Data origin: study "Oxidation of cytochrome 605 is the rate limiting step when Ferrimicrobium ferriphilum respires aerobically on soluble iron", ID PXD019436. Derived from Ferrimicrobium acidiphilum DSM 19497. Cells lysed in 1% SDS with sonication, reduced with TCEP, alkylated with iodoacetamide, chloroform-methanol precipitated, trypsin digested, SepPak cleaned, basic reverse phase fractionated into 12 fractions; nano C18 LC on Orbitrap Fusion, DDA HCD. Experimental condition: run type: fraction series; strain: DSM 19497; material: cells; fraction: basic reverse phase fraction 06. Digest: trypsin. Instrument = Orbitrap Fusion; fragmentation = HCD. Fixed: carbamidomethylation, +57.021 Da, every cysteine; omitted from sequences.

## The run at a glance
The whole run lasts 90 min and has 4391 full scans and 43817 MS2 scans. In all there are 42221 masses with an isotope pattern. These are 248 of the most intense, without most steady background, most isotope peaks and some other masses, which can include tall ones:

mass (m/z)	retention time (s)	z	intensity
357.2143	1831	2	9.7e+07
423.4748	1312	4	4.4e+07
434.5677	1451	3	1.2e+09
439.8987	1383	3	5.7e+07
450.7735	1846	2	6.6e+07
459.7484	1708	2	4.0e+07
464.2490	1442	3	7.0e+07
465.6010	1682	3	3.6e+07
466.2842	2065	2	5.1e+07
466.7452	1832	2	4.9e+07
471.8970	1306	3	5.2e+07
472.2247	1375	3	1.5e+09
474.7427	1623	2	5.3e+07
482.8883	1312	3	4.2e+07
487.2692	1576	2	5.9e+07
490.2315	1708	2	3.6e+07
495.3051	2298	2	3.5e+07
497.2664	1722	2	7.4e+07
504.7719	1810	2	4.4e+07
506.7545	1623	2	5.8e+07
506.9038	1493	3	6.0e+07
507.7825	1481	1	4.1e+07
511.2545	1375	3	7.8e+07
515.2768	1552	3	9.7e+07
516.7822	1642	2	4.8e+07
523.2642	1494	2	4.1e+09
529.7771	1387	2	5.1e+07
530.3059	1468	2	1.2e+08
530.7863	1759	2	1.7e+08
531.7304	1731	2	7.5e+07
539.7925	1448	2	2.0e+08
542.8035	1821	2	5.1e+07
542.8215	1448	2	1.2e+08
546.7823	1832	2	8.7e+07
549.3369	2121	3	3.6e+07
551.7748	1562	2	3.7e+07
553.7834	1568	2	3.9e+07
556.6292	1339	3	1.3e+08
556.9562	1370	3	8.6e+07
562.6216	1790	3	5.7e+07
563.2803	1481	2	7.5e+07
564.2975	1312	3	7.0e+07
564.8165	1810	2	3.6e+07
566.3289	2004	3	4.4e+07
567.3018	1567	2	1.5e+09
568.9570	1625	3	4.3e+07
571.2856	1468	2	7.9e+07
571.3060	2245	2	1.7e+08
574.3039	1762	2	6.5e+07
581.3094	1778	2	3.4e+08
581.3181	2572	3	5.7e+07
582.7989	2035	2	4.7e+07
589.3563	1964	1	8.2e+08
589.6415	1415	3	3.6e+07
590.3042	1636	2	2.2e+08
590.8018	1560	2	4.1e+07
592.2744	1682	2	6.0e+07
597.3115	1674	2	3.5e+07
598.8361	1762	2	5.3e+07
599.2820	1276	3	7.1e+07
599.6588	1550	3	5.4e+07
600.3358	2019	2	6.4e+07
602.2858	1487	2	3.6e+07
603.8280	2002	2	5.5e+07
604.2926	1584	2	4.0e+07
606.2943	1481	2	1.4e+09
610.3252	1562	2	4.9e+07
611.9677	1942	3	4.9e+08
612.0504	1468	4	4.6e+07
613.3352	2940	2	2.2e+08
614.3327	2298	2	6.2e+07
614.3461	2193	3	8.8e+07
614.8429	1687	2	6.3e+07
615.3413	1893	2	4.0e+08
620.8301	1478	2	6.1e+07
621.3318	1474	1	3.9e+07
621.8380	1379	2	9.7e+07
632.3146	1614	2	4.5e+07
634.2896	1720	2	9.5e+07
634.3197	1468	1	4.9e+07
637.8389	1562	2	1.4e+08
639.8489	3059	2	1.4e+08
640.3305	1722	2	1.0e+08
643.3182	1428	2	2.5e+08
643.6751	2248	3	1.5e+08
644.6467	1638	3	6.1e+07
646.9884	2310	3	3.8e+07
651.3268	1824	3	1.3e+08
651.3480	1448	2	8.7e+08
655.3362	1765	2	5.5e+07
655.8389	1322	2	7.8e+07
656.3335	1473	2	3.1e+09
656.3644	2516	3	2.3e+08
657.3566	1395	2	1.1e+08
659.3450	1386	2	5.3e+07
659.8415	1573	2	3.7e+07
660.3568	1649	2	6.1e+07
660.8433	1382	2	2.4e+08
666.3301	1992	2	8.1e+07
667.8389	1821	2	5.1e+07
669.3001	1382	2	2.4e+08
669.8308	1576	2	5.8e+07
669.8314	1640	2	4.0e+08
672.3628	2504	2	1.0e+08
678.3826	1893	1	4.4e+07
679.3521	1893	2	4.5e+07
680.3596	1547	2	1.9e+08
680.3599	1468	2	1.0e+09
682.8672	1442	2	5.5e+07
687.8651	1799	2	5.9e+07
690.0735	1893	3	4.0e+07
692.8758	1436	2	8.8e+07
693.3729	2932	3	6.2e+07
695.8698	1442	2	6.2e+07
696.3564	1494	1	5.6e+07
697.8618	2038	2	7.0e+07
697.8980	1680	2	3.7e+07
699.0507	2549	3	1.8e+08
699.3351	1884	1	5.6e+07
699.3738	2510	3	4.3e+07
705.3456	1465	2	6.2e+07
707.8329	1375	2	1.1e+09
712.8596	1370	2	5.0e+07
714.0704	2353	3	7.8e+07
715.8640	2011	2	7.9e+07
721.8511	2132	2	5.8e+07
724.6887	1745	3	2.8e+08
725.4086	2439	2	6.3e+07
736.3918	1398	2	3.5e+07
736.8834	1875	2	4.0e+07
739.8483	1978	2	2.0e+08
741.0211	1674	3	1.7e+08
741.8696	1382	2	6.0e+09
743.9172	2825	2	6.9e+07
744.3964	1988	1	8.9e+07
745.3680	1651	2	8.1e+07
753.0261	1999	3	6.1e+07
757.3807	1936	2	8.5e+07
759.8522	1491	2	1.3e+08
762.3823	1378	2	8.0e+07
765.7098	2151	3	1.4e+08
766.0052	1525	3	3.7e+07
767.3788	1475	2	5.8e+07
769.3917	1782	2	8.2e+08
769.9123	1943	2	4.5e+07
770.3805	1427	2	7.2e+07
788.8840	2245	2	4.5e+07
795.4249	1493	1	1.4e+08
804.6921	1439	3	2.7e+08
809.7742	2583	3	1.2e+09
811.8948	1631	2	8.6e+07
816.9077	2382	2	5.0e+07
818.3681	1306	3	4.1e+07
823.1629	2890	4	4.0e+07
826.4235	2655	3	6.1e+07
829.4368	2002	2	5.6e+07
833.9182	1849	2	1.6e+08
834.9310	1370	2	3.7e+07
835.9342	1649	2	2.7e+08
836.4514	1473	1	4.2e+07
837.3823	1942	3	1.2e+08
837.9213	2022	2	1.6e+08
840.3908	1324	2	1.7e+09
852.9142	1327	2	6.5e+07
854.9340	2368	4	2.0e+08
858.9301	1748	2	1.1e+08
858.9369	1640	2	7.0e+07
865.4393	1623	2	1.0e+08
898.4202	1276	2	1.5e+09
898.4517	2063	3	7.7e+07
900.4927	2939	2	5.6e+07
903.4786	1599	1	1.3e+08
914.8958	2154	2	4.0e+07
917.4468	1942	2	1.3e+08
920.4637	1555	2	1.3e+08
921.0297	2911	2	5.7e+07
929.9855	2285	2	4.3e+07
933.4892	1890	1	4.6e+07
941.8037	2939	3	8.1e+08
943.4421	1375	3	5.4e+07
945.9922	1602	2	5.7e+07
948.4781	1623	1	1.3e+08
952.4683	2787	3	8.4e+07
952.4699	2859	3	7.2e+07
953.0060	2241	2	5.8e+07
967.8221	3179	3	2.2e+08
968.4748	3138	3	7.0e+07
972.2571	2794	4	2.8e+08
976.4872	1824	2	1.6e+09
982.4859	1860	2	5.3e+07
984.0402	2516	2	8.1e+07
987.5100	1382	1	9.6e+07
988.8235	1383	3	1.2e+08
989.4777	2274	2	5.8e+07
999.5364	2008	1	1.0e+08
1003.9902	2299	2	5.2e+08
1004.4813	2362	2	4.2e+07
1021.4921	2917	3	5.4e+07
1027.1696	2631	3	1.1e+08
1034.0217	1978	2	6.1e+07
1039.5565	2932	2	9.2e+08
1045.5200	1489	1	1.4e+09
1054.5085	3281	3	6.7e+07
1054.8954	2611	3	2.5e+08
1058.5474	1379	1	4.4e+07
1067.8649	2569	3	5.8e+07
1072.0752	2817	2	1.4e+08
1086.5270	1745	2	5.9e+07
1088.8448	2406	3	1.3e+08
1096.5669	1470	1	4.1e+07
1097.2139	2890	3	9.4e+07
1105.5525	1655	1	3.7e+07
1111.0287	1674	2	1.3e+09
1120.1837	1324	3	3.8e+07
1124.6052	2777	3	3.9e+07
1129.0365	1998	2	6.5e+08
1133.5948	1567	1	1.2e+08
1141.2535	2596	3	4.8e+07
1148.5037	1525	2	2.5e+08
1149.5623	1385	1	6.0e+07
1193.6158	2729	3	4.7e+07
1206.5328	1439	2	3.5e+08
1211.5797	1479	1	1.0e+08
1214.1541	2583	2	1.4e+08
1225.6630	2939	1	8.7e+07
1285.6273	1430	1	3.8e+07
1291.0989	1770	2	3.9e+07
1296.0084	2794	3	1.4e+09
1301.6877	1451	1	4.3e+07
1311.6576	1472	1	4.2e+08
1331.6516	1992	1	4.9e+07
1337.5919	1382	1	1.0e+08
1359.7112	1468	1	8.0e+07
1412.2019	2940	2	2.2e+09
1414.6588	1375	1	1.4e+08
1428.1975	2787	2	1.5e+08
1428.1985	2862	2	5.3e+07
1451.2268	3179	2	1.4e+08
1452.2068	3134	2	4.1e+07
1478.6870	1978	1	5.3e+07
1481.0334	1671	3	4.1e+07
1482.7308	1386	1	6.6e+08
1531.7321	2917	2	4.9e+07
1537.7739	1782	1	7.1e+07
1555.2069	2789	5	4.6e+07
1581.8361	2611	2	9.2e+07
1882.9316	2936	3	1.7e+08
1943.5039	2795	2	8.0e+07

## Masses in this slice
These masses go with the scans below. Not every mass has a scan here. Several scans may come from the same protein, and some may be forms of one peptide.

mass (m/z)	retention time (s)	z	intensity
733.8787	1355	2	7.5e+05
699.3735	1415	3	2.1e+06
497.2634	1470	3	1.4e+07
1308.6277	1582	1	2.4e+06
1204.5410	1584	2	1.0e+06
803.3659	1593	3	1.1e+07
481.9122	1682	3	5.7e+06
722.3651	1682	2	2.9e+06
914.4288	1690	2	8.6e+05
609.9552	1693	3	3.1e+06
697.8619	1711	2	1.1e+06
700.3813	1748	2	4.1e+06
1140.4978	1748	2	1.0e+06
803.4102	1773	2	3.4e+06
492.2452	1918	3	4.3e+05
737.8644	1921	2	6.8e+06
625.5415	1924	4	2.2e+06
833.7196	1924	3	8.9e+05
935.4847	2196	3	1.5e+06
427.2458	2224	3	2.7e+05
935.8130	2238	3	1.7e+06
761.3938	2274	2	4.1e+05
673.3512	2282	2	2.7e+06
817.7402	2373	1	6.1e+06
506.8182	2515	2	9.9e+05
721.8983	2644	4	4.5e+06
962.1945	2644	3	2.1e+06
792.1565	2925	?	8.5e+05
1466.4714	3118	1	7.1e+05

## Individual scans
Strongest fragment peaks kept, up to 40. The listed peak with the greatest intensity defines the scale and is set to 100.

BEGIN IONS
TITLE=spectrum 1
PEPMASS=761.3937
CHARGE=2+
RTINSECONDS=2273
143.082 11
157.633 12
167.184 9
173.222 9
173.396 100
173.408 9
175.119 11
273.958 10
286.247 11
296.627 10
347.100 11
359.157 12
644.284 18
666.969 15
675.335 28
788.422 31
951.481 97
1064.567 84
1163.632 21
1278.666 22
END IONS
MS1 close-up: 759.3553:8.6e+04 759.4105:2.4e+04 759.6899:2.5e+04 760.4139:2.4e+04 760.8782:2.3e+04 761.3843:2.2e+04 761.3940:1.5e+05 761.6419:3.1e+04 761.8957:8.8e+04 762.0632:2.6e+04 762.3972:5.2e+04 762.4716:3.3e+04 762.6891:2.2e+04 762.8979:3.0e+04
Match: AATDVLYLEELER, confident, 99%
Labelled peaks: 143.08: b2 | 175.12: y1 | 359.16: b4 | 675.34: y5 | 788.42: y6 | 951.48: y7 | 1064.57: y8 | 1163.63: y9 | 1278.67: y10

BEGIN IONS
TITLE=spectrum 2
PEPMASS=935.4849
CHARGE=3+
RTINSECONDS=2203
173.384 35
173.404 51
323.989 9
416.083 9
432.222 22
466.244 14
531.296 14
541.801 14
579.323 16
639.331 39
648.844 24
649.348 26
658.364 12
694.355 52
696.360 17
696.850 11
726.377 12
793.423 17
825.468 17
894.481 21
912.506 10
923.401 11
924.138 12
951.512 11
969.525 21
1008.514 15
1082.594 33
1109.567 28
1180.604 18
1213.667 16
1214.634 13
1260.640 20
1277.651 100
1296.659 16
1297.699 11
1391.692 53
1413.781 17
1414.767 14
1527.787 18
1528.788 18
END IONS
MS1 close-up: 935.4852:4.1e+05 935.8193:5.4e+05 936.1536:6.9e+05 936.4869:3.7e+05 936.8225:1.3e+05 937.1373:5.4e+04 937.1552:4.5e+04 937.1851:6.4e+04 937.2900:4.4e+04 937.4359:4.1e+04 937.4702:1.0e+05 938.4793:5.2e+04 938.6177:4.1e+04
Match: VTHQLFVSGLMTVNPATNTVYVNNGK, confident, 99%
Labelled peaks: 432.22: y4 | 466.24: b4 | 531.30: y5 | 541.80: b10++ | 579.32: b5 | 639.33: y12++ | 648.84: b12-H2O++ | 649.35: b12-H2O++ M+1 | 694.36: y6 | 696.36: y13++ | 793.42: y7 | 825.47: b7 | 894.48: y8 | 912.51: b8 | 951.51: b9-H2O | 969.53: b9 | 1008.51: y9 | 1082.59: b10 | 1109.57: y10 | 1180.60: y11 | 1260.64: y12-NH3 | 1277.65: y12 | 1296.66: b12-H2O | 1391.69: y13 | 1413.78: b13 | 1527.79: b14 | 1528.79: b14 M+1

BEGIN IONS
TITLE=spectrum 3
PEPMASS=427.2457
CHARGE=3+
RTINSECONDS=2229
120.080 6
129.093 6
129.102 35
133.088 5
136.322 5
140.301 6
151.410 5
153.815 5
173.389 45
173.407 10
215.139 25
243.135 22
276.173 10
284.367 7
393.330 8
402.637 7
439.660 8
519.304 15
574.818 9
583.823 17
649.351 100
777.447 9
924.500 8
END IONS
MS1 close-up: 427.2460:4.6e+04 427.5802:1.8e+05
Match: unknown

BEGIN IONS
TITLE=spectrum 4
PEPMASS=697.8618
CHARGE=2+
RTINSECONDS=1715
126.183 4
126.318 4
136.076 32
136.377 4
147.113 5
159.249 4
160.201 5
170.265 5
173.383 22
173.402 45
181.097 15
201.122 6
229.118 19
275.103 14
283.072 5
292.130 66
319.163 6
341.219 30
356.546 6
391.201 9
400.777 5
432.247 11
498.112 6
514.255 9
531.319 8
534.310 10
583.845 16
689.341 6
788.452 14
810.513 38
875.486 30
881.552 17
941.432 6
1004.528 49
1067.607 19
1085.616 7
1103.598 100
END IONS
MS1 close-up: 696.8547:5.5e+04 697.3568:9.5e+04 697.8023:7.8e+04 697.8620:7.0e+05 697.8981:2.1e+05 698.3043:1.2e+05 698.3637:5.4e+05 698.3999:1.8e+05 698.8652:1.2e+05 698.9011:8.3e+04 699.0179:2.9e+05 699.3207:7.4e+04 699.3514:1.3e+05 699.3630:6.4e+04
Match: YQVESGSIVIDGK, confident, 99%
Labelled peaks: 136.08: Y immonium | 147.11: y1 | 201.12: SI internal | 229.12: VE internal | 275.10: b2-NH3 | 292.13: b2 | 319.16: y3 | 391.20: b3 | 432.25: y4 | 531.32: y5 | 788.45: y8 | 875.49: y9 | 1004.53: y10 | 1103.60: y11

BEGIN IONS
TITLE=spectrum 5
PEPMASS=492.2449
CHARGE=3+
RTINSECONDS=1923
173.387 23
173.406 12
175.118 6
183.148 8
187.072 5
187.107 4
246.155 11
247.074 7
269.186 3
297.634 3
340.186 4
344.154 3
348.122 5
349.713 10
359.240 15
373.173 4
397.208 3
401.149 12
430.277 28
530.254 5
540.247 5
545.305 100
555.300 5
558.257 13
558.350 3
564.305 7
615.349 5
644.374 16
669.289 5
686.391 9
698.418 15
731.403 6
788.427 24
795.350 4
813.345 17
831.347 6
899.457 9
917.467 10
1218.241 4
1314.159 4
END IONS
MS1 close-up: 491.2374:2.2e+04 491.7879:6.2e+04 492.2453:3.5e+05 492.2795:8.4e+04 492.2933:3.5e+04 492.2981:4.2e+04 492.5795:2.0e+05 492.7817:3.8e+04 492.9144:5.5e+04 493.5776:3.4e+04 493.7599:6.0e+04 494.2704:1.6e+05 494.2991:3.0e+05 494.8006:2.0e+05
Match: MDTPIEGSVDAIAR, confident, 99%
Labelled peaks: 175.12: y1 | 187.07: EG internal | 187.11: SV internal | 246.16: y2 | 247.07: b2 | 340.19: PIE internal | 348.12: b3 | 359.24: y3 | 373.17: EGSV internal | 397.21: PIEG internal | 430.28: y4 | 540.25: b5-H2O | 545.31: y5 | 555.30: y11-H2O++ | 558.26: b5 | 564.31: y11++ | 644.37: y6 | 669.29: b6-H2O | 731.40: y7 | 788.43: y8 | 813.35: b8-H2O | 831.35: b8 | 899.46: y9-H2O | 917.47: y9

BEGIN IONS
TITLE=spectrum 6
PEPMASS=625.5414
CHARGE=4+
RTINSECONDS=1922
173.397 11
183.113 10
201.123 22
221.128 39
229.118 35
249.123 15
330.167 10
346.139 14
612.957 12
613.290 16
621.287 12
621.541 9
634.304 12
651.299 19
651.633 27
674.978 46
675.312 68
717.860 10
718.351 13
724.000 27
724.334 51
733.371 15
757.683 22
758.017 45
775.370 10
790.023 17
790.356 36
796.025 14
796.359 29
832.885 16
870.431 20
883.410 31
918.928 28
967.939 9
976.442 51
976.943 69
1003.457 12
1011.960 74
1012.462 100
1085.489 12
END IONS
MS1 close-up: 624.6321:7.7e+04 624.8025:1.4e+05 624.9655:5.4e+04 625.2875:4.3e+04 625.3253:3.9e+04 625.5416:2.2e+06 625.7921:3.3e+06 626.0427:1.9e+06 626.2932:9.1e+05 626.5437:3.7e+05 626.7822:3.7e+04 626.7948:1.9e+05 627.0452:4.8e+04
Match: IDTFADATDDHQWIHVDTEAAK, confident, 99%
Labelled peaks: 201.12: a2 | 221.13: TF-CO internal | 229.12: b2 | 249.12: TF internal | 330.17: b3 | 612.96: y16+++ | 613.29: y16+++ M+1 | 621.29: precursor-NH3++++ | 621.54: precursor-NH3++++ M+1 | 634.30: y6 | 651.30: y17+++ | 651.63: y17+++ M+1 | 674.98: y18+++ | 675.31: y18+++ M+1 | 717.86: y12++ | 724.00: y19+++ | 724.33: y19+++ M+1 | 733.37: y7 | 757.68: y20+++ | 758.02: y20+++ M+1 | 775.37: y13++ | 796.03: y21+++ | 796.36: y21+++ M+1 | 832.89: y14++ | 870.43: y8 | 883.41: y15++ | 918.93: y16++ | 967.94: y17-NH3++ | 976.44: y17++ | 976.94: y17++ M+1 | 1003.46: y18-NH3++ | 1011.96: y18++ | 1012.46: y18++ M+1 | 1085.49: y19++

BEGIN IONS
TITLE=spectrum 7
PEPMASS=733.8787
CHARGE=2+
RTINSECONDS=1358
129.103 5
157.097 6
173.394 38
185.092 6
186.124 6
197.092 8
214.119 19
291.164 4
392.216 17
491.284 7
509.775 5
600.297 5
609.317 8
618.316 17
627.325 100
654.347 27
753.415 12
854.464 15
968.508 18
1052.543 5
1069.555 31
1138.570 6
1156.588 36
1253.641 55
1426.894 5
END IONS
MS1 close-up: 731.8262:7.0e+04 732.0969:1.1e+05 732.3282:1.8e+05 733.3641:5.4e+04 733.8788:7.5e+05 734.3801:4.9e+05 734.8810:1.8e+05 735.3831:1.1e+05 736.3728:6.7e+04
Match: VNPSTNTVYVTSGK, confident, 99%
Labelled peaks: 129.10: y1-H2O | 157.10: PS-CO internal | 185.09: PS internal | 186.12: a2 | 197.09: b2-NH3 | 214.12: b2 | 291.16: y3 | 392.22: y4 | 491.28: y5 | 600.30: PSTNTV internal | 618.32: y12-H2O++ | 627.33: y12++ | 654.35: y6 | 753.42: y7 | 854.46: y8 | 968.51: y9 | 1069.56: y10 | 1138.57: y11-H2O | 1156.59: y11 | 1253.64: y12

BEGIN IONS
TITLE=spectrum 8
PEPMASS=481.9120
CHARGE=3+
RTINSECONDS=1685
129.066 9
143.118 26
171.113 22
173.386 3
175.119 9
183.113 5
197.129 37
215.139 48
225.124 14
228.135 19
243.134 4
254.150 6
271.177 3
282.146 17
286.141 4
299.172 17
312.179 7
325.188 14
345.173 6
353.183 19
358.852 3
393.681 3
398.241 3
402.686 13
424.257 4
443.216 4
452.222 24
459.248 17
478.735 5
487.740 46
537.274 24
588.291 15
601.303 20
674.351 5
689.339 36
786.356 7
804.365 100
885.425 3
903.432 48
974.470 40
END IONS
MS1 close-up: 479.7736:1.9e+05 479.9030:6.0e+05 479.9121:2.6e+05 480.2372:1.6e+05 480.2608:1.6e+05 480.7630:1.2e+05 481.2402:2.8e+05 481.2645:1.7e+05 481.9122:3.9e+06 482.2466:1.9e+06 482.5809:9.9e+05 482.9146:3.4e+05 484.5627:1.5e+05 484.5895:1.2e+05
Match: EIGAVAVDTEFHR, confident, 99%
Labelled peaks: 129.07: GA internal | 143.12: IG-CO internal | 171.11: IG internal | 175.12: y1 | 215.14: a2 | 225.12: b2-H2O | 228.14: GAV internal | 243.13: b2 | 282.15: b3-H2O | 286.14: AVD internal | 299.17: GAVA internal | 312.18: y2 | 345.17: y5++ | 353.18: b4-H2O | 393.68: y6-H2O++ | 402.69: y6++ | 443.22: y7-H2O++ | 452.22: y7++ | 459.25: y3 | 478.74: y8-H2O++ | 487.74: y8++ | 537.27: y9++ | 588.29: y4 | 601.30: y11++ | 689.34: y5 | 786.36: y6-H2O | 804.37: y6 | 885.43: y7-H2O | 903.43: y7 | 974.47: y8

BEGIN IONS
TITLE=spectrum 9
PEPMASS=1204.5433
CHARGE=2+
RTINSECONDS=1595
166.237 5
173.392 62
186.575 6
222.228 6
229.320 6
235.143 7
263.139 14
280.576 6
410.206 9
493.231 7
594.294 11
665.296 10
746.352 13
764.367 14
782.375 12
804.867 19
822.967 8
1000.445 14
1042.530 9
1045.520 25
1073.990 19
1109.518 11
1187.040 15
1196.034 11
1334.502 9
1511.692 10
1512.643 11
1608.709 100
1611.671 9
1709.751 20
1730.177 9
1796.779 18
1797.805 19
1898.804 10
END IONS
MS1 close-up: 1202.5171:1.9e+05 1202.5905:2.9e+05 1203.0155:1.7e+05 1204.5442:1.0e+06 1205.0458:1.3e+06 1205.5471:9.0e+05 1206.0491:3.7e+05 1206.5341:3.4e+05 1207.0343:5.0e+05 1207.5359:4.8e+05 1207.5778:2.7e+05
Match: VYFTTSTPGSEETCESDIEKK, probable, 90%
Labelled peaks: 235.14: a2 | 263.14: b2 | 410.21: b3 | 594.29: b5-H2O | 782.38: b7-H2O | 804.87: y14++ | 1109.52: y9 | 1196.03: precursor-NH3++ | 1608.71: y14 | 1709.75: y15 | 1796.78: y16

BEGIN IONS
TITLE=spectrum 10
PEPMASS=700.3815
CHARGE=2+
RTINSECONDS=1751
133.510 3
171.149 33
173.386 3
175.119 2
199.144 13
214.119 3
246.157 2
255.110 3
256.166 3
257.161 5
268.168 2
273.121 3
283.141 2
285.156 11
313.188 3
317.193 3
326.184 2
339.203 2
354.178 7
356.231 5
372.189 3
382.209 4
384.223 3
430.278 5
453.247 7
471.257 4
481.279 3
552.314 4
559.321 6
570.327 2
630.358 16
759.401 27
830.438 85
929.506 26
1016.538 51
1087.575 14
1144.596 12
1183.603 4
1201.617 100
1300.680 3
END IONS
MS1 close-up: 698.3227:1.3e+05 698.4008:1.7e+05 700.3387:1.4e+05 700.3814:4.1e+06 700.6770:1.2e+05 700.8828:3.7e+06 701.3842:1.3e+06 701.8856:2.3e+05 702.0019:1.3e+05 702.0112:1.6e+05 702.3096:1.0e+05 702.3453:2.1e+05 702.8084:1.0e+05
Match: VVGGASVAEAELAAR, confident, 99%
Labelled peaks: 171.15: a2 | 175.12: y1 | 199.14: b2 | 214.12: VGG internal | 246.16: y2 | 256.17: b3 | 273.12: GGAS internal | 285.16: VGGA internal | 313.19: b4 | 317.19: y3 | 356.23: a5 | 384.22: b5 | 430.28: y4 | 453.25: b6-H2O | 471.26: b6 | 552.31: b7-H2O | 559.32: y5 | 570.33: b7 | 630.36: y6 | 759.40: y7 | 830.44: y8 | 929.51: y9 | 1016.54: y10 | 1087.58: y11 | 1144.60: y12 | 1183.60: y13-H2O | 1201.62: y13 | 1300.68: y14

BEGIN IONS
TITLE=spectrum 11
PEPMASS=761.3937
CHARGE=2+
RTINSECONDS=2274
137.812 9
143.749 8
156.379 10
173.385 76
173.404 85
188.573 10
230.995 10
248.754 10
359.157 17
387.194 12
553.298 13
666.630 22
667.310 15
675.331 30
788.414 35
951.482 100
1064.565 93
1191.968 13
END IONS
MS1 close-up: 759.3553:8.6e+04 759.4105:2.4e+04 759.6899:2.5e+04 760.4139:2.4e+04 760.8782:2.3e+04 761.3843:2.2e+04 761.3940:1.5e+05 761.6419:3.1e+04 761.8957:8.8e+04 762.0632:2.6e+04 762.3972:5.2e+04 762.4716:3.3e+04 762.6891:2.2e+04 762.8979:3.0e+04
The same precursor as scan 1 and at about the same time. The peaks in common include scan 1's b4, y5, y6, y7 and y8.
Match: AATDVLYLEELER, probable, 90%
Labelled peaks: 359.16: b4 | 553.30: b6-H2O | 675.33: y5 | 788.41: y6 | 951.48: y7 | 1064.57: y8

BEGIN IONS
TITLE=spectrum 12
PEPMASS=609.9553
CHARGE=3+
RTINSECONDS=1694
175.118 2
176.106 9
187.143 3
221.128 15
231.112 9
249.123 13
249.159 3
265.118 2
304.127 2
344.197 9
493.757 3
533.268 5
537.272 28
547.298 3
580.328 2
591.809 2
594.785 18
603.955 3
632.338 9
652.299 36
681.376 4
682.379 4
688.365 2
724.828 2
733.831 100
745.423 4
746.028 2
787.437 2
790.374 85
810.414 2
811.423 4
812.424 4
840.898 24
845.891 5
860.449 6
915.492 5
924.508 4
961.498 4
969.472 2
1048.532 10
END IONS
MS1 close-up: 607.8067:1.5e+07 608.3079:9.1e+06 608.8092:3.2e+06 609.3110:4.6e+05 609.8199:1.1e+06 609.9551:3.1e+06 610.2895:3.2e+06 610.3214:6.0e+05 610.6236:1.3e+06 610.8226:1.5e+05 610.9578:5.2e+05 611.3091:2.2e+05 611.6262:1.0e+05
Match: FTIYDDSPVQDESRR, probable, 95%
Labelled peaks: 175.12: y1 | 221.13: a2 | 231.11: b2-H2O | 249.12: b2 | 344.20: b3-H2O | 493.76: y8++ | 537.27: y9++ | 547.30: y4 | 594.79: y10++ | 603.96: precursor-H2O+++ | 652.30: y11++ | 724.83: y12-H2O++ | 733.83: y12++ | 840.90: y14++ | 969.47: y8-NH3
Probably co-isolated: GISTDIVEASAR, 2+, precursor 609.82. Ions: 533.27: y5 | 632.34: y6 | 745.42: y7 | 860.45: y8 | 961.50: y9 | 1048.53: y10

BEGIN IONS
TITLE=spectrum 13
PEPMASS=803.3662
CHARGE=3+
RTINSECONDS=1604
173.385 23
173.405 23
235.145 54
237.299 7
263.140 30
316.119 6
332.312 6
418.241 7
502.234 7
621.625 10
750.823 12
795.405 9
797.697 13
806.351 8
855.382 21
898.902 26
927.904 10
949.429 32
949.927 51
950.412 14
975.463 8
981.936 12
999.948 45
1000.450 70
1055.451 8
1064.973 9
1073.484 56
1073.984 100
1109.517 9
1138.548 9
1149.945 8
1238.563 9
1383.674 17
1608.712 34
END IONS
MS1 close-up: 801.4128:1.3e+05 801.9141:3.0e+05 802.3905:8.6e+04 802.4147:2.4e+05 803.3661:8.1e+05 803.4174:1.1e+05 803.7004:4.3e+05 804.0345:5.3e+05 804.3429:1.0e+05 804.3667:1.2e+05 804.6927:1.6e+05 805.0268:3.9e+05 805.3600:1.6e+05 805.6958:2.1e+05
Same neutral mass as scan 9, in a different charge state and at about the same time. The peaks in common include scan 9's b2, y9 and y14.
Match: VYFTTSTPGSEETCESDIEKK, probable, 90%
Labelled peaks: 235.15: a2 | 263.14: b2 | 797.70: precursor-NH3+++ | 855.38: y15++ | 898.90: y16++ | 949.43: y17++ | 949.93: y17++ M+1 | 999.95: y18++ | 1000.45: y18++ M+1 | 1064.97: y19-NH3++ | 1073.48: y19++ | 1073.98: y19++ M+1 | 1109.52: y9 | 1238.56: y10 | 1608.71: y14

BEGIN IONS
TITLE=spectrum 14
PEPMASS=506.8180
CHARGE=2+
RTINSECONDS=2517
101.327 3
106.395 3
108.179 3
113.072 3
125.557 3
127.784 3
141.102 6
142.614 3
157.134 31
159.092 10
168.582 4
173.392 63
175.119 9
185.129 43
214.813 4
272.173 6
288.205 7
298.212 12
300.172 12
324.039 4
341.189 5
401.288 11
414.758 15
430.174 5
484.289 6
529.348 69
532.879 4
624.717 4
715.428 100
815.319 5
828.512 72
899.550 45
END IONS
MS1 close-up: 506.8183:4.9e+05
Match: LALWQILR, confident, 99%
Labelled peaks: 157.13: a2 | 159.09: W immonium | 175.12: y1 | 185.13: b2 | 288.21: y2 | 298.21: b3 | 300.17: LW internal | 401.29: y3 | 414.76: y6++ | 484.29: b4 | 529.35: y4 | 715.43: y5 | 828.51: y6 | 899.55: y7

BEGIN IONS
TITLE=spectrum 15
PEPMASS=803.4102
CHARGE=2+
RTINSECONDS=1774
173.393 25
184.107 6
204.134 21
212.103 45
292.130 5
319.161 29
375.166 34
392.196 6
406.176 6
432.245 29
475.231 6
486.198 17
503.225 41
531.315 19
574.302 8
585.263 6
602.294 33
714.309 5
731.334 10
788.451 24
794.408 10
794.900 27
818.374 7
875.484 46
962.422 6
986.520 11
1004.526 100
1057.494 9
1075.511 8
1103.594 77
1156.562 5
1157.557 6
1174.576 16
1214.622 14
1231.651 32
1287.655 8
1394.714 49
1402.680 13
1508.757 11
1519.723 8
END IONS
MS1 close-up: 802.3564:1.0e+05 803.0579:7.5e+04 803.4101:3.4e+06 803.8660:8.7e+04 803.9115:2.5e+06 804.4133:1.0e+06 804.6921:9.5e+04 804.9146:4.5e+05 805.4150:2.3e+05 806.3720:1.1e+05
Against scan 4, the neutral mass is about 211.10 Da heavier. Recurring here: scan 4's y3, y4, y5, y8, y9, y10 and y11. Shifted by that mass: scan 4's b2 to 503.23 (b4 here), b3 to 602.29 (b5 here).
Match: PNYQVESGSIVIDGK, confident, 99%
Labelled peaks: 184.11: a2 | 204.13: y2 | 212.10: b2 | 292.13: YQ internal | 319.16: y3 | 375.17: b3 | 432.25: y4 | 475.23: a4 | 486.20: b4-NH3 | 503.23: b4 | 531.32: y5 | 574.30: a5 | 585.26: b5-NH3 | 602.29: b5 | 714.31: b6-NH3 | 731.33: b6 | 788.45: y8 | 794.41: precursor-H2O++ | 794.90: precursor-NH3++ | 818.37: b7 | 875.48: y9 | 962.42: b9 | 986.52: y10-H2O | 1004.53: y10 | 1057.49: b10-H2O | 1075.51: b10 | 1103.59: y11 | 1156.56: b11-H2O | 1157.56: b11-NH3 | 1174.58: b11 | 1214.62: y12-NH3 | 1231.65: y12 | 1287.66: b12 | 1394.71: y13 | 1402.68: b13 | 1508.76: y14

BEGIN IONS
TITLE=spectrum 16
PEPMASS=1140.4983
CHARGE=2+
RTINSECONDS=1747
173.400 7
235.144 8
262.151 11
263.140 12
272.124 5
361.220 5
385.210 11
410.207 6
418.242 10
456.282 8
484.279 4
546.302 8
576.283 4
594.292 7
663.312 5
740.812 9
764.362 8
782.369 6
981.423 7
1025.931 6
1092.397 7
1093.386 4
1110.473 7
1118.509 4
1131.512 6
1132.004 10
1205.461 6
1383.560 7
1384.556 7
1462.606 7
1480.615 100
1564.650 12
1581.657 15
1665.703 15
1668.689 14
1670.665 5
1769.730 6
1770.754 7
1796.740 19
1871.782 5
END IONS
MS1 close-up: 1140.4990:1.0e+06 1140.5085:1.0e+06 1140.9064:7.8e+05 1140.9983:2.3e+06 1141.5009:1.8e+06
Compared with scan 9, this peptide measures about 128.09 Da lighter. Shared peaks include that scan's b2 and b3. Shifted by that mass, divided by the ion's charge: scan 9's y9 to 981.42 (y8 here), y14 to 1480.62 (y13 here), y14++ to 740.81 (y13++ here), y15 to 1581.66 (y14 here), y16 to 1668.69 (y15 here).
Match: VYFTTSTPGSEETCESDIEK, probable, 90%
Labelled peaks: 235.14: a2 | 263.14: b2 | 410.21: b3 | 594.29: b5-H2O | 740.81: y13++ | 782.37: b7-H2O | 981.42: y8 | 1110.47: y9 | 1131.51: precursor-H2O++ | 1132.00: precursor-NH3++ | 1383.56: y12 | 1384.56: y12 M+1 | 1462.61: y13-H2O | 1480.62: y13 | 1564.65: y14-NH3 | 1581.66: y14 | 1668.69: y15 | 1769.73: y16

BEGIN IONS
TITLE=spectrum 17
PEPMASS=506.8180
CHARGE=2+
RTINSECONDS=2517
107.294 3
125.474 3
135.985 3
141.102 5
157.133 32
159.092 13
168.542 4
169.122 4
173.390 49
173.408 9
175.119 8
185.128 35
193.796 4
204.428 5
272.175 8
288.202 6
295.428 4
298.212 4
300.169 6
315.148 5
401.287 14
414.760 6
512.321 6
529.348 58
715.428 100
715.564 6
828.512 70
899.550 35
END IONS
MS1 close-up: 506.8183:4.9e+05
Same precursor as scan 14 and at about the same time. Recurring here: scan 14's y1, y2, y3, y4, y5, y6, y6++ and y7.
Match: LALWQILR, confident, 99%
Labelled peaks: 157.13: a2 | 159.09: W immonium | 175.12: y1 | 185.13: b2 | 272.18: LW-CO internal | 288.20: y2 | 298.21: b3 | 300.17: LW internal | 315.15: WQ internal | 401.29: y3 | 414.76: y6++ | 512.32: y4-NH3 | 529.35: y4 | 715.43: y5 | 828.51: y6 | 899.55: y7

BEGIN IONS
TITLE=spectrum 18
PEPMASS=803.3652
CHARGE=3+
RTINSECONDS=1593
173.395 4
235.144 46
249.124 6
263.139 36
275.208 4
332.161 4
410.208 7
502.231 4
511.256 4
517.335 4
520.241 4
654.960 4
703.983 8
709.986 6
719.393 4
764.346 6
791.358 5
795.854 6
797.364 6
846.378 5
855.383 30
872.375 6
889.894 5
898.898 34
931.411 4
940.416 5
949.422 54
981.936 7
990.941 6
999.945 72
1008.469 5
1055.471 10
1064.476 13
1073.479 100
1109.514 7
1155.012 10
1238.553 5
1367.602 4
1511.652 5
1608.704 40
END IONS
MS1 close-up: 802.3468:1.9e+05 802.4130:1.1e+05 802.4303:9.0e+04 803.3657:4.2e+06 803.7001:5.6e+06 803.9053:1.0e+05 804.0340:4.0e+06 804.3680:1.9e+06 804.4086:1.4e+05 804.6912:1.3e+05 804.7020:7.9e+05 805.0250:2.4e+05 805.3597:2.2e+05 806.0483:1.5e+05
Same neutral mass as scan 9, at another charge and at about the same time. Shared peaks include scan 9's b2, b3, y9 and y14.
Match: VYFTTSTPGSEETCESDIEKK, confident, 99%
Labelled peaks: 235.14: a2 | 249.12: FT internal | 263.14: b2 | 275.21: y2 | 410.21: b3 | 511.26: b4 | 517.34: y4 | 719.39: y6 | 795.85: y14-H2O++ | 797.36: precursor-H2O+++ | 846.38: y15-H2O++ | 855.38: y15++ | 889.89: y16-H2O++ | 898.90: y16++ | 940.42: y17-H2O++ | 949.42: y17++ | 990.94: y18-H2O++ | 999.95: y18++ | 1008.47: y8 | 1064.48: y19-H2O++ | 1073.48: y19++ | 1109.51: y9 | 1155.01: y20++ | 1238.55: y10 | 1367.60: y11 | 1511.65: y13 | 1608.70: y14

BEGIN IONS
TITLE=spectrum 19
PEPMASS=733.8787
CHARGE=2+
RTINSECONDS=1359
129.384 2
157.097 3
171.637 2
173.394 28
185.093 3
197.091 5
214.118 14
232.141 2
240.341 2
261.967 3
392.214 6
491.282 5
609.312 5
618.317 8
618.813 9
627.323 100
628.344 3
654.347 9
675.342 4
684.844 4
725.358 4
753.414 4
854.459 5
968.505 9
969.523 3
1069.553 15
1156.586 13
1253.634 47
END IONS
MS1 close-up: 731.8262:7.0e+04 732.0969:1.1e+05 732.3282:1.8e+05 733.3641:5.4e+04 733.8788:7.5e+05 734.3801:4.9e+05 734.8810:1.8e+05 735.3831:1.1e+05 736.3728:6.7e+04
The same precursor as scan 7 and at about the same time. Recurring here: scan 7's y6, y7, y8, y9, y10, y11, y12 and y12++.
Match: VNPSTNTVYVTSGK, confident, 99%
Labelled peaks: 157.10: PS-CO internal | 185.09: PS internal | 197.09: b2-NH3 | 214.12: b2 | 392.21: y4 | 491.28: y5 | 618.32: y12-H2O++ | 618.81: y12-NH3++ | 627.32: y12++ | 654.35: y6 | 675.34: y13-H2O++ | 753.41: y7 | 854.46: y8 | 968.51: y9 | 1069.55: y10 | 1156.59: y11 | 1253.63: y12

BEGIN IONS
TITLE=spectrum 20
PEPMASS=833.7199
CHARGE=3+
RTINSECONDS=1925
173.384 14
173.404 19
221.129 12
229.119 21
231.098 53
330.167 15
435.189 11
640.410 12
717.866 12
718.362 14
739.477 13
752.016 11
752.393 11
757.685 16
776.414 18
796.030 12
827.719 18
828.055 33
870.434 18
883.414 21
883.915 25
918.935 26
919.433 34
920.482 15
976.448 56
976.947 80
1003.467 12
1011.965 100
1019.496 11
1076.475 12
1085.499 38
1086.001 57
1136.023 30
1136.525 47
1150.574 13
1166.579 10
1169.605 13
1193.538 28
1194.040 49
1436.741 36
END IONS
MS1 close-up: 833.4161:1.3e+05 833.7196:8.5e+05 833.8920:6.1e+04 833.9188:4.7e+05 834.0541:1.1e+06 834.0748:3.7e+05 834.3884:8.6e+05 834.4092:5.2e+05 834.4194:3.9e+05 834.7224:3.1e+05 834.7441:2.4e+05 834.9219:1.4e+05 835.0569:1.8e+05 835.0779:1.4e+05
Same neutral mass as scan 6, at another charge and at about the same time. Shared peaks include that scan's y12++, y15++, y16++, y17++, y18++, y19++, y20+++ and y21+++.
Match: IDTFADATDDHQWIHVDTEAAK, probable, 90%
Labelled peaks: 229.12: b2 | 231.10: TE internal | 330.17: b3 | 435.19: DTFA internal | 717.87: y12++ | 718.36: y12++ M+1 | 757.69: y20+++ | 796.03: y21+++ | 827.72: precursor-H2O+++ | 828.06: precursor-NH3+++ | 870.43: y8 | 883.41: y15++ | 883.92: y15++ M+1 | 918.94: y16++ | 919.43: y16++ M+1 | 976.45: y17++ | 976.95: y17++ M+1 | 1011.97: y18++ | 1085.50: y19++ | 1086.00: y19++ M+1 | 1136.02: y20++ | 1136.53: y20++ M+1 | 1169.61: y10 | 1193.54: y21++ | 1194.04: y21++ M+1

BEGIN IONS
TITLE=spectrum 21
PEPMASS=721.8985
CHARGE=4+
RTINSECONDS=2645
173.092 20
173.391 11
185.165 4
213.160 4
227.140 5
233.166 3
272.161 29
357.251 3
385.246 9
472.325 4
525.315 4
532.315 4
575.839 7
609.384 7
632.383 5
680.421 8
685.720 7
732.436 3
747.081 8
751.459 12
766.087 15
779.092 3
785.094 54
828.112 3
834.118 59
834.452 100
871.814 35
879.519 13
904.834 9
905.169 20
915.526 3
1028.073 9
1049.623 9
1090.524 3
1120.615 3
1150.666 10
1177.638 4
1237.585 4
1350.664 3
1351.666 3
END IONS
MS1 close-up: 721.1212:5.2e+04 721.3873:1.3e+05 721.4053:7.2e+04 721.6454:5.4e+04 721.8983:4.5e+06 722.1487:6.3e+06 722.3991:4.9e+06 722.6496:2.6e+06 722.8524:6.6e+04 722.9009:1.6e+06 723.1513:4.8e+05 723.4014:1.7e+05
Match: TAVLFGGPSPEHDISILTGLQAAHALLR, confident, 99%
Labelled peaks: 173.09: b2 | 185.17: VL-CO internal | 213.16: VL internal | 272.16: b3 | 357.25: a4 | 385.25: b4 | 472.33: y4 | 525.32: y10++ | 532.32: b5 | 575.84: y11++ | 609.38: y5 | 632.38: y12++ | 680.42: y6 | 685.72: y19+++ | 732.44: y14++ | 747.08: y21+++ | 751.46: y7 | 766.09: y22+++ | 785.09: y23+++ | 834.12: y24+++ | 834.45: y24+++ M+1 | 871.81: y25+++ | 879.52: y8 | 904.83: y26+++ | 905.17: y26+++ M+1 | 1028.07: y19++ | 1049.62: y10 | 1150.67: y11

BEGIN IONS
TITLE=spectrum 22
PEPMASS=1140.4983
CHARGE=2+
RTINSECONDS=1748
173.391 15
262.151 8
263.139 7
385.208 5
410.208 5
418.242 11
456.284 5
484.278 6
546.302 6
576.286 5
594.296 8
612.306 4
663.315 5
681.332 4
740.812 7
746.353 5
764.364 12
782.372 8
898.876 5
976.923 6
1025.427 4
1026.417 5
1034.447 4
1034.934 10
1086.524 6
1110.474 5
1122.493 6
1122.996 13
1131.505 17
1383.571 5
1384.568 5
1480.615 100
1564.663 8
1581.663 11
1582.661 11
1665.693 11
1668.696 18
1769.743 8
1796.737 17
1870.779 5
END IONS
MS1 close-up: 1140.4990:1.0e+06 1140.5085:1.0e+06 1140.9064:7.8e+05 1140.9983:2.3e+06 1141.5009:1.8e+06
Same precursor as scan 16 and at about the same time. Recurring here: that scan's b3, y9, y12, y13, y13++, y14, y15 and y16.
Match: VYFTTSTPGSEETCESDIEK, probable, 90%
Labelled peaks: 263.14: b2 | 410.21: b3 | 594.30: b5-H2O | 612.31: b5 | 681.33: b6-H2O | 740.81: y13++ | 782.37: b7-H2O | 1110.47: y9 | 1131.51: precursor-H2O++ | 1383.57: y12 | 1384.57: y12 M+1 | 1480.62: y13 | 1581.66: y14 | 1582.66: y14 M+1 | 1668.70: y15 | 1769.74: y16 | 1870.78: y17

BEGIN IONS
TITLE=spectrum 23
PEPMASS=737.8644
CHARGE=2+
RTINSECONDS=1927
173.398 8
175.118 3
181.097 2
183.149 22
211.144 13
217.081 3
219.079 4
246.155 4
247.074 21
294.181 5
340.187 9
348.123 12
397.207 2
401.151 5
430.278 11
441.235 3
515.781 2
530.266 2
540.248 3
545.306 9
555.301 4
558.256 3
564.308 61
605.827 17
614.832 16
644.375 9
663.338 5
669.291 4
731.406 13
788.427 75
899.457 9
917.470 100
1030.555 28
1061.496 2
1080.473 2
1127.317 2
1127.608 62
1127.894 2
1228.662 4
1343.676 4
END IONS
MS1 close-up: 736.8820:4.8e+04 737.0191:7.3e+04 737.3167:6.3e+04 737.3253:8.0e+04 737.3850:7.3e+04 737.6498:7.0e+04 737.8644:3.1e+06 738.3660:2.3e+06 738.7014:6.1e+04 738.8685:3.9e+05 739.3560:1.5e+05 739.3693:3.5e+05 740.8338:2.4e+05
The same neutral mass as scan 5, in a different charge state and at about the same time. Shared peaks include scan 5's y2, y4, y5, y6, y7, y8, y9 and y11++.
Match: MDTPIEGSVDAIAR, confident, 99%
Labelled peaks: 175.12: y1 | 183.15: PI-CO internal | 211.14: PI internal | 217.08: DT internal | 219.08: a2 | 246.16: y2 | 247.07: b2 | 340.19: PIE internal | 348.12: b3 | 397.21: PIEG internal | 430.28: y4 | 441.24: TPIE internal | 515.78: y10++ | 530.27: a5 | 540.25: b5-H2O | 545.31: y5 | 555.30: y11-H2O++ | 558.26: b5 | 564.31: y11++ | 605.83: y12-H2O++ | 614.83: y12++ | 644.38: y6 | 663.34: y13-H2O++ | 669.29: b6-H2O | 731.41: y7 | 788.43: y8 | 899.46: y9-H2O | 917.47: y9 | 1030.56: y10 | 1127.61: y11 | 1228.66: y12 | 1343.68: y13

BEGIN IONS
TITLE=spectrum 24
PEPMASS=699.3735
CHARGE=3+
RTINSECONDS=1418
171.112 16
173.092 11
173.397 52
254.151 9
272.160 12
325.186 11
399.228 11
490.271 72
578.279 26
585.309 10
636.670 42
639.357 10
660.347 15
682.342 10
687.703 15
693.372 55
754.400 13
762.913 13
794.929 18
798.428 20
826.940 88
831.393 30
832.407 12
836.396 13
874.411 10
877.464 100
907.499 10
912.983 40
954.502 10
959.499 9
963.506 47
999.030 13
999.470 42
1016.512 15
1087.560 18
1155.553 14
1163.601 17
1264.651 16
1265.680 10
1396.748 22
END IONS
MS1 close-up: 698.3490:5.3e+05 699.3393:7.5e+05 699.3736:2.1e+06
Match: VATATGAQPIVAGKPEDPM[+15.9949]VK, probable, 95%
Labelled peaks: 171.11: b2 | 173.09: AT internal | 254.15: b3-H2O | 272.16: b3 | 325.19: b4-H2O | 490.27: y4 | 693.37: precursor-H2O+++ | 754.40: y14-NH3++ | 762.91: y14++ | 794.93: b17-H2O++ | 798.43: y15++ | 826.94: y16++ | 831.39: y7 | 877.46: y17++ | 912.98: y18++ | 954.50: y19-H2O++ | 963.51: y19++ | 999.03: y20++ | 1016.51: y9 | 1396.75: y13

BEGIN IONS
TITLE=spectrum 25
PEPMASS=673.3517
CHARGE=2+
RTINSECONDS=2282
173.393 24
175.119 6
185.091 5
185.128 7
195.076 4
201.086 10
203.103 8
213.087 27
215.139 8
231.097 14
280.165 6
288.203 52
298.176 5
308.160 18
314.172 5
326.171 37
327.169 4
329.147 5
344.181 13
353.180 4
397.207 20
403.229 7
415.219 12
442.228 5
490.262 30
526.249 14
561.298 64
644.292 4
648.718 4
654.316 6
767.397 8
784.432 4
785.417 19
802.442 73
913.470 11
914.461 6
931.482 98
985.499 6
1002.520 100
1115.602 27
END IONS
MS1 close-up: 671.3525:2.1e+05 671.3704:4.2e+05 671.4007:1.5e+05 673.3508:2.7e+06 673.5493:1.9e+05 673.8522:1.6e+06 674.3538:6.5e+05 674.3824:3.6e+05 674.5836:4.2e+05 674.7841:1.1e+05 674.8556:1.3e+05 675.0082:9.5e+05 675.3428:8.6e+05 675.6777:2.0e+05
Match: Q[+0.9840]TLAEQLASDIR, confident, 99%
Labelled peaks: 175.12: y1 | 185.13: LA internal | 201.09: AE internal | 203.10: a2 | 213.09: b2-H2O | 215.14: TL internal | 231.10: b2 | 288.20: y2 | 314.17: LAE internal | 326.17: b3-H2O | 329.15: AEQ internal | 344.18: b3 | 397.21: b4-H2O | 403.23: y3 | 415.22: b4 | 442.23: LAEQ internal | 490.26: y4 | 526.25: b5-H2O | 561.30: y5 | 767.40: b7-H2O | 784.43: y7-H2O | 802.44: y7 | 913.47: y8-H2O | 914.46: y8-NH3 | 931.48: y8 | 985.50: y9-NH3 | 1002.52: y9 | 1115.60: y10

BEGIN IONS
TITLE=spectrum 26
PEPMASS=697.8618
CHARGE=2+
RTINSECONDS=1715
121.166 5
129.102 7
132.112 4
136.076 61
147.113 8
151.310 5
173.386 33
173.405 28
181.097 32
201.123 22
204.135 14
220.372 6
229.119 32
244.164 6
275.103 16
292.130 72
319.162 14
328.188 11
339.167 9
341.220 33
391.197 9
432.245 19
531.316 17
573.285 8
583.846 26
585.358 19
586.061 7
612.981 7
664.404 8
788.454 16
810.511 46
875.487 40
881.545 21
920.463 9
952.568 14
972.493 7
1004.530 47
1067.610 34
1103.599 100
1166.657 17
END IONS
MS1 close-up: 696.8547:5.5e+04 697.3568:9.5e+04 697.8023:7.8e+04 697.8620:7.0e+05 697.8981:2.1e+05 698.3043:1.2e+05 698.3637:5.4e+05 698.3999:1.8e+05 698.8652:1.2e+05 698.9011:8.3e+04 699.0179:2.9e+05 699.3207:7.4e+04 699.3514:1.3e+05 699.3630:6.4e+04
Same precursor as scan 4 and at about the same time. Shared peaks include that scan's y1, y3, y4, y5, y8, y9, y10 and y11.
Match: YQVESGSIVIDGK, confident, 99%
Labelled peaks: 129.10: y1-H2O | 136.08: Y immonium | 147.11: y1 | 201.12: SI internal | 204.14: y2 | 229.12: VE internal | 275.10: b2-NH3 | 292.13: b2 | 319.16: y3 | 328.19: VID internal | 391.20: b3 | 432.25: y4 | 531.32: y5 | 788.45: y8 | 875.49: y9 | 1004.53: y10 | 1103.60: y11

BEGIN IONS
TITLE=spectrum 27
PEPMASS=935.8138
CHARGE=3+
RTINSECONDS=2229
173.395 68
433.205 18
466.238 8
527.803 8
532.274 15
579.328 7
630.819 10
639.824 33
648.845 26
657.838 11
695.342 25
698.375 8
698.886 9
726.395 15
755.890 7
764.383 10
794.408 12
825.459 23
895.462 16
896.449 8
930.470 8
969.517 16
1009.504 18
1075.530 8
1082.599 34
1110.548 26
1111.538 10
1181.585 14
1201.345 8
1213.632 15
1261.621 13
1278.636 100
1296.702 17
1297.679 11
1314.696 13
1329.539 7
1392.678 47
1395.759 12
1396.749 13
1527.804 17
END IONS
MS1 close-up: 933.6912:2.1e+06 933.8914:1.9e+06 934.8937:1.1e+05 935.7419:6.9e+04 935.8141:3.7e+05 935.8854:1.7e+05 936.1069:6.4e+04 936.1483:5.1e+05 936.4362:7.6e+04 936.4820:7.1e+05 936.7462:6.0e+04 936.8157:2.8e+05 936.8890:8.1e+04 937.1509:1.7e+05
Compared with scan 2, this peptide measures about 0.99 Da heavier. Recurring here: scan 2's b4, b5, b7, b9, b10 and b14. Moved by the same mass: that scan's y4 to 433.21, y5 to 532.27, y6 to 695.34, y7 to 794.41, y8 to 895.46.
Match: VTHQLFVSGLMTVNPATNTVYVNN[+0.9840]GK, probable, 85%; or VTHQLFVSGLMTVNPATNTVYVN[+0.9840]NGK, unlikely, 15%
Labelled peaks under the best match: 433.21: y4 | 466.24: b4 | 532.27: y5 | 579.33: b5 | 630.82: y12-H2O++ | 639.82: y12++ | 648.85: b12-H2O++ | 695.34: y6 | 698.38: b13-H2O++ | 726.40: b6 | 755.89: b14-NH3++ | 794.41: y7 | 825.46: b7 | 895.46: y8 | 969.52: b9 | 1009.50: y9 | 1082.60: b10 | 1110.55: y10 | 1181.59: y11 | 1213.63: b11 | 1261.62: y12-NH3 | 1278.64: y12 | 1297.68: b12-NH3 | 1314.70: b12 | 1392.68: y13 | 1395.76: b13-H2O | 1396.75: b13-NH3 | 1527.80: b14

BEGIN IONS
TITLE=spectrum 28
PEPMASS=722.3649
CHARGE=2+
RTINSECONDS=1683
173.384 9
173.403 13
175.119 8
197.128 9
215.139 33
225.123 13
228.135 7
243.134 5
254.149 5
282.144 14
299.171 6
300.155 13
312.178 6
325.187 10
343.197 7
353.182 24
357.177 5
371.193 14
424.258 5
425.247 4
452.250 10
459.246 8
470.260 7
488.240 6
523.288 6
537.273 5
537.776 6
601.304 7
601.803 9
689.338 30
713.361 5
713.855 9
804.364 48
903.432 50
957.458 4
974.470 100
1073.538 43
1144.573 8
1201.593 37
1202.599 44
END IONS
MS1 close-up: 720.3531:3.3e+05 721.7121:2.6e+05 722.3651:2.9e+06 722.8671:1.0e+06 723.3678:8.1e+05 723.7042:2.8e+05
The same neutral mass as scan 8, at another charge and at about the same time. Recurring here: that scan's y2, y3, y5, y6, y7, y8, y9++ and y11++.
Match: EIGAVAVDTEFHR, confident, 99%
Labelled peaks: 175.12: y1 | 215.14: a2 | 225.12: b2-H2O | 228.14: GAV internal | 243.13: b2 | 282.14: b3-H2O | 299.17: GAVA internal | 300.16: b3 | 312.18: y2 | 343.20: a4 | 353.18: b4-H2O | 371.19: b4 | 452.25: b5-H2O | 459.25: y3 | 470.26: b5 | 523.29: b6-H2O | 537.27: y9++ | 537.78: y9++ M+1 | 601.30: y11++ | 601.80: y11++ M+1 | 689.34: y5 | 713.36: precursor-H2O++ | 713.86: precursor-NH3++ | 804.36: y6 | 903.43: y7 | 974.47: y8 | 1073.54: y9 | 1144.57: y10 | 1201.59: y11 | 1202.60: y11 M+1

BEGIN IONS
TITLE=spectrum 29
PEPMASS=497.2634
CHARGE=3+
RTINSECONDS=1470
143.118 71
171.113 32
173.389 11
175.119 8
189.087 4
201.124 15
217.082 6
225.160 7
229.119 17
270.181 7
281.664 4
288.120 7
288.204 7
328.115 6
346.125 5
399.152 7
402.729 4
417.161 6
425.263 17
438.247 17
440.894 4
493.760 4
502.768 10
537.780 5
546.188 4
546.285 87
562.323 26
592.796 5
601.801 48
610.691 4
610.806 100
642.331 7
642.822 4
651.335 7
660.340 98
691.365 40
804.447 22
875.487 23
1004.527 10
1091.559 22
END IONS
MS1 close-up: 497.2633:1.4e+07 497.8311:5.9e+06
Match: GLVESEAIEHHLR, confident, 99%
Labelled peaks: 143.12: a2 | 171.11: b2 | 175.12: y1 | 189.09: ES-CO internal | 201.12: VE-CO internal | 217.08: ES internal | 229.12: VE internal | 270.18: b3 | 281.66: y4++ | 288.12: SEA internal | 288.20: y2 | 328.12: ESE-H2O internal | 346.13: ESE internal | 402.73: y6++ | 417.16: ESEA internal | 425.26: y3 | 438.25: y7++ | 493.76: y8-H2O++ | 502.77: y8++ | 546.29: y9++ | 562.32: y4 | 592.80: b11-H2O++ | 601.80: b11++ | 610.81: y10++ | 651.34: y11-H2O++ | 660.34: y11++ | 691.37: y5 | 804.45: y6 | 875.49: y7 | 1004.53: y8 | 1091.56: y9

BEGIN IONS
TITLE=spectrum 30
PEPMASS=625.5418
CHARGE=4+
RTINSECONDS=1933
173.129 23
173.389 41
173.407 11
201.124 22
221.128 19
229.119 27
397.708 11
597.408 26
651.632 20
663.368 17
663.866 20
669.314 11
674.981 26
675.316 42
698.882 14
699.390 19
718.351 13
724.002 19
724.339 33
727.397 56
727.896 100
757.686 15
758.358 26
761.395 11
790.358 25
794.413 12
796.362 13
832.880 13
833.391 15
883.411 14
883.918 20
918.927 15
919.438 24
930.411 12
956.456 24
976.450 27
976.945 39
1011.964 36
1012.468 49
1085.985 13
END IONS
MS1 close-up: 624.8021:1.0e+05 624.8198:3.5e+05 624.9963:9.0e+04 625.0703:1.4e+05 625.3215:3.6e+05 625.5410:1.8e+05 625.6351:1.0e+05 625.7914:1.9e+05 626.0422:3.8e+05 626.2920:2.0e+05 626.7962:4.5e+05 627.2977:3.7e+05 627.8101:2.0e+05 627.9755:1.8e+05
Same neutral mass as scan 20, in a different charge state and at about the same time. The peaks in common include that scan's b2, y15++, y16++, y17++, y18++ and y20+++.
Match: IDTFADATDDHQWIHVDTEAAK, probable, 90%
Labelled peaks: 201.12: a2 | 229.12: b2 | 674.98: y18+++ | 675.32: y18+++ M+1 | 724.00: y19+++ | 724.34: y19+++ M+1 | 757.69: y20+++ | 832.88: y14++ | 883.41: y15++ | 883.92: y15++ M+1 | 918.93: y16++ | 976.45: y17++ | 976.95: y17++ M+1 | 1011.96: y18++ | 1012.47: y18++ M+1

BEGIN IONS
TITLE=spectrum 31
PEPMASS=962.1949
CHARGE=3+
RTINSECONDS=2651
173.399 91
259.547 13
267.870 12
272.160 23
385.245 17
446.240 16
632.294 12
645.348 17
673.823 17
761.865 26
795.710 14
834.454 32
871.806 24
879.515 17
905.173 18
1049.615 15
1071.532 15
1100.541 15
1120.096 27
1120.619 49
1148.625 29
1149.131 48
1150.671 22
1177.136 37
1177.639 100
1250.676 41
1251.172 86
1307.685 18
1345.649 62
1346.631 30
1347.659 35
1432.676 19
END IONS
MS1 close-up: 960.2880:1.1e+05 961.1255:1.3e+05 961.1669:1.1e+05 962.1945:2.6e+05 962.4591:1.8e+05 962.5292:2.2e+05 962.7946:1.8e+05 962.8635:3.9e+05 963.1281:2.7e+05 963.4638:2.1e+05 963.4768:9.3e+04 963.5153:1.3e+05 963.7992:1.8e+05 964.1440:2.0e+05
Same neutral mass as scan 21, at another charge and at about the same time. Recurring here: that scan's b3, b4, y8, y10, y11 and y25+++.
Match: TAVLFGGPSPEHDISILTGLQAAHALLR, probable, 90%
Labelled peaks: 272.16: b3 | 385.25: b4 | 871.81: y25+++ | 879.52: y8 | 1049.62: y10 | 1148.63: y22++ | 1149.13: y22++ M+1 | 1150.67: y11 | 1177.14: y23++ | 1177.64: y23++ M+1 | 1250.68: y24++ | 1251.17: y24++ M+1

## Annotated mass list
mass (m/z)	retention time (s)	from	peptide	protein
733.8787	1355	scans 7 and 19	VNPSTNTVYVTSGK	YncE family protein (A0A0D8FUT1)
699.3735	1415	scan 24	VATATGAQPIVAGKPEDPM[+15.9949]VK	yutF
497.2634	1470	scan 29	GLVESEAIEHHLR	doeB
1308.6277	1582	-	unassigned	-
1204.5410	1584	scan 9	VYFTTSTPGSEETCESDIEKK	WD40-like Beta Propeller Repeat protein (A0A0D8FXK3)
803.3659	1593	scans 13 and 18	VYFTTSTPGSEETCESDIEKK	WD40-like Beta Propeller Repeat protein (A0A0D8FXK3)
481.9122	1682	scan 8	EIGAVAVDTEFHR	rnd
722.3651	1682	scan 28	EIGAVAVDTEFHR	rnd
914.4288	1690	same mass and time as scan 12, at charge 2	FTIYDDSPVQDESRR	doeB
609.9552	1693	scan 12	FTIYDDSPVQDESRR	doeB
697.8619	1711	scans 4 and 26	YQVESGSIVIDGK	sufC2
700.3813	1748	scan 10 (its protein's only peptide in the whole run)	VVGGASVAEAELAAR	argJ (rests on one peptide)
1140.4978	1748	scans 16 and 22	VYFTTSTPGSEETCESDIEK	WD40-like Beta Propeller Repeat protein (A0A0D8FXK3)
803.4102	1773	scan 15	PNYQVESGSIVIDGK	sufC2
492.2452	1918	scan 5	MDTPIEGSVDAIAR	yutF
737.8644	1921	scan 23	MDTPIEGSVDAIAR	yutF
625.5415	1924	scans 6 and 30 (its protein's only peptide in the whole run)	IDTFADATDDHQWIHVDTEAAK	Putative enoyl-CoA hydratase 1 (A0A0D8FX69) (rests on one peptide)
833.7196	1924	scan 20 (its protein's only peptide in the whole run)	IDTFADATDDHQWIHVDTEAAK	Putative enoyl-CoA hydratase 1 (A0A0D8FX69) (rests on one peptide)
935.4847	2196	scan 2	VTHQLFVSGLMTVNPATNTVYVNNGK	YncE family protein (A0A0D8FUT1)
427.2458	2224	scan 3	unassigned	-
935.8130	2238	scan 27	VTHQLFVSGLMTVNPATNTVYVNN[+0.9840]GK (site uncertain)	YncE family protein (A0A0D8FUT1)
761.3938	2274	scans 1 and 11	AATDVLYLEELER	rnd
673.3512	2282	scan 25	Q[+0.9840]TLAEQLASDIR	ddl
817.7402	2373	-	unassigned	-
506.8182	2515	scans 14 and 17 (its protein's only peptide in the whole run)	LALWQILR	drrA2 (rests on one peptide)
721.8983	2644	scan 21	TAVLFGGPSPEHDISILTGLQAAHALLR	ddl
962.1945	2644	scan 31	TAVLFGGPSPEHDISILTGLQAAHALLR	ddl
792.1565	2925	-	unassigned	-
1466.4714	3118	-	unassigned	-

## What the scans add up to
- Scans 1, 8, 11 and 28: 2 peptides of Ribonuclease D (rnd, A0A0D8FRB8). These scans cover residues 61-73 and 190-202 of its 426 residues.
- Scans 2, 7, 19 and 27: 2 peptides of YncE family protein (FEAC_11740, A0A0D8FUT1). These scans cover residues 145-158 and 263-288 of its 392 residues.
- Scans 4, 15 and 26: 2 peptides of Vegetative protein 296 (sufC2, A0A0D8FY49). These scans cover residues 53-67 of its 251 residues.
- Scans 5, 23 and 24: 2 peptides of Putative hydrolase YutF (yutF, A0A0D8FXI2). These scans cover residues 14-27 and 168-188 of its 252 residues.
- Scans 9, 13, 16, 18 and 22: 2 peptides of WD40-like Beta Propeller Repeat protein (FEAC_03170, A0A0D8FXK3). These scans cover residues 91-111 of its 331 residues.
- Scans 12 and 29: 2 peptides of N-alpha-acetyl-L-2,4-diaminobutyric acid deacetylase (doeB, A0A0D8FQJ0). These scans cover residues 137-151 and 195-207 of its 310 residues.
- Scans 21, 25 and 31: 2 peptides of D-alanine--D-alanine ligase (ddl, A0A0D8FRK4). These scans cover residues 5-32 and 327-338 of its 369 residues.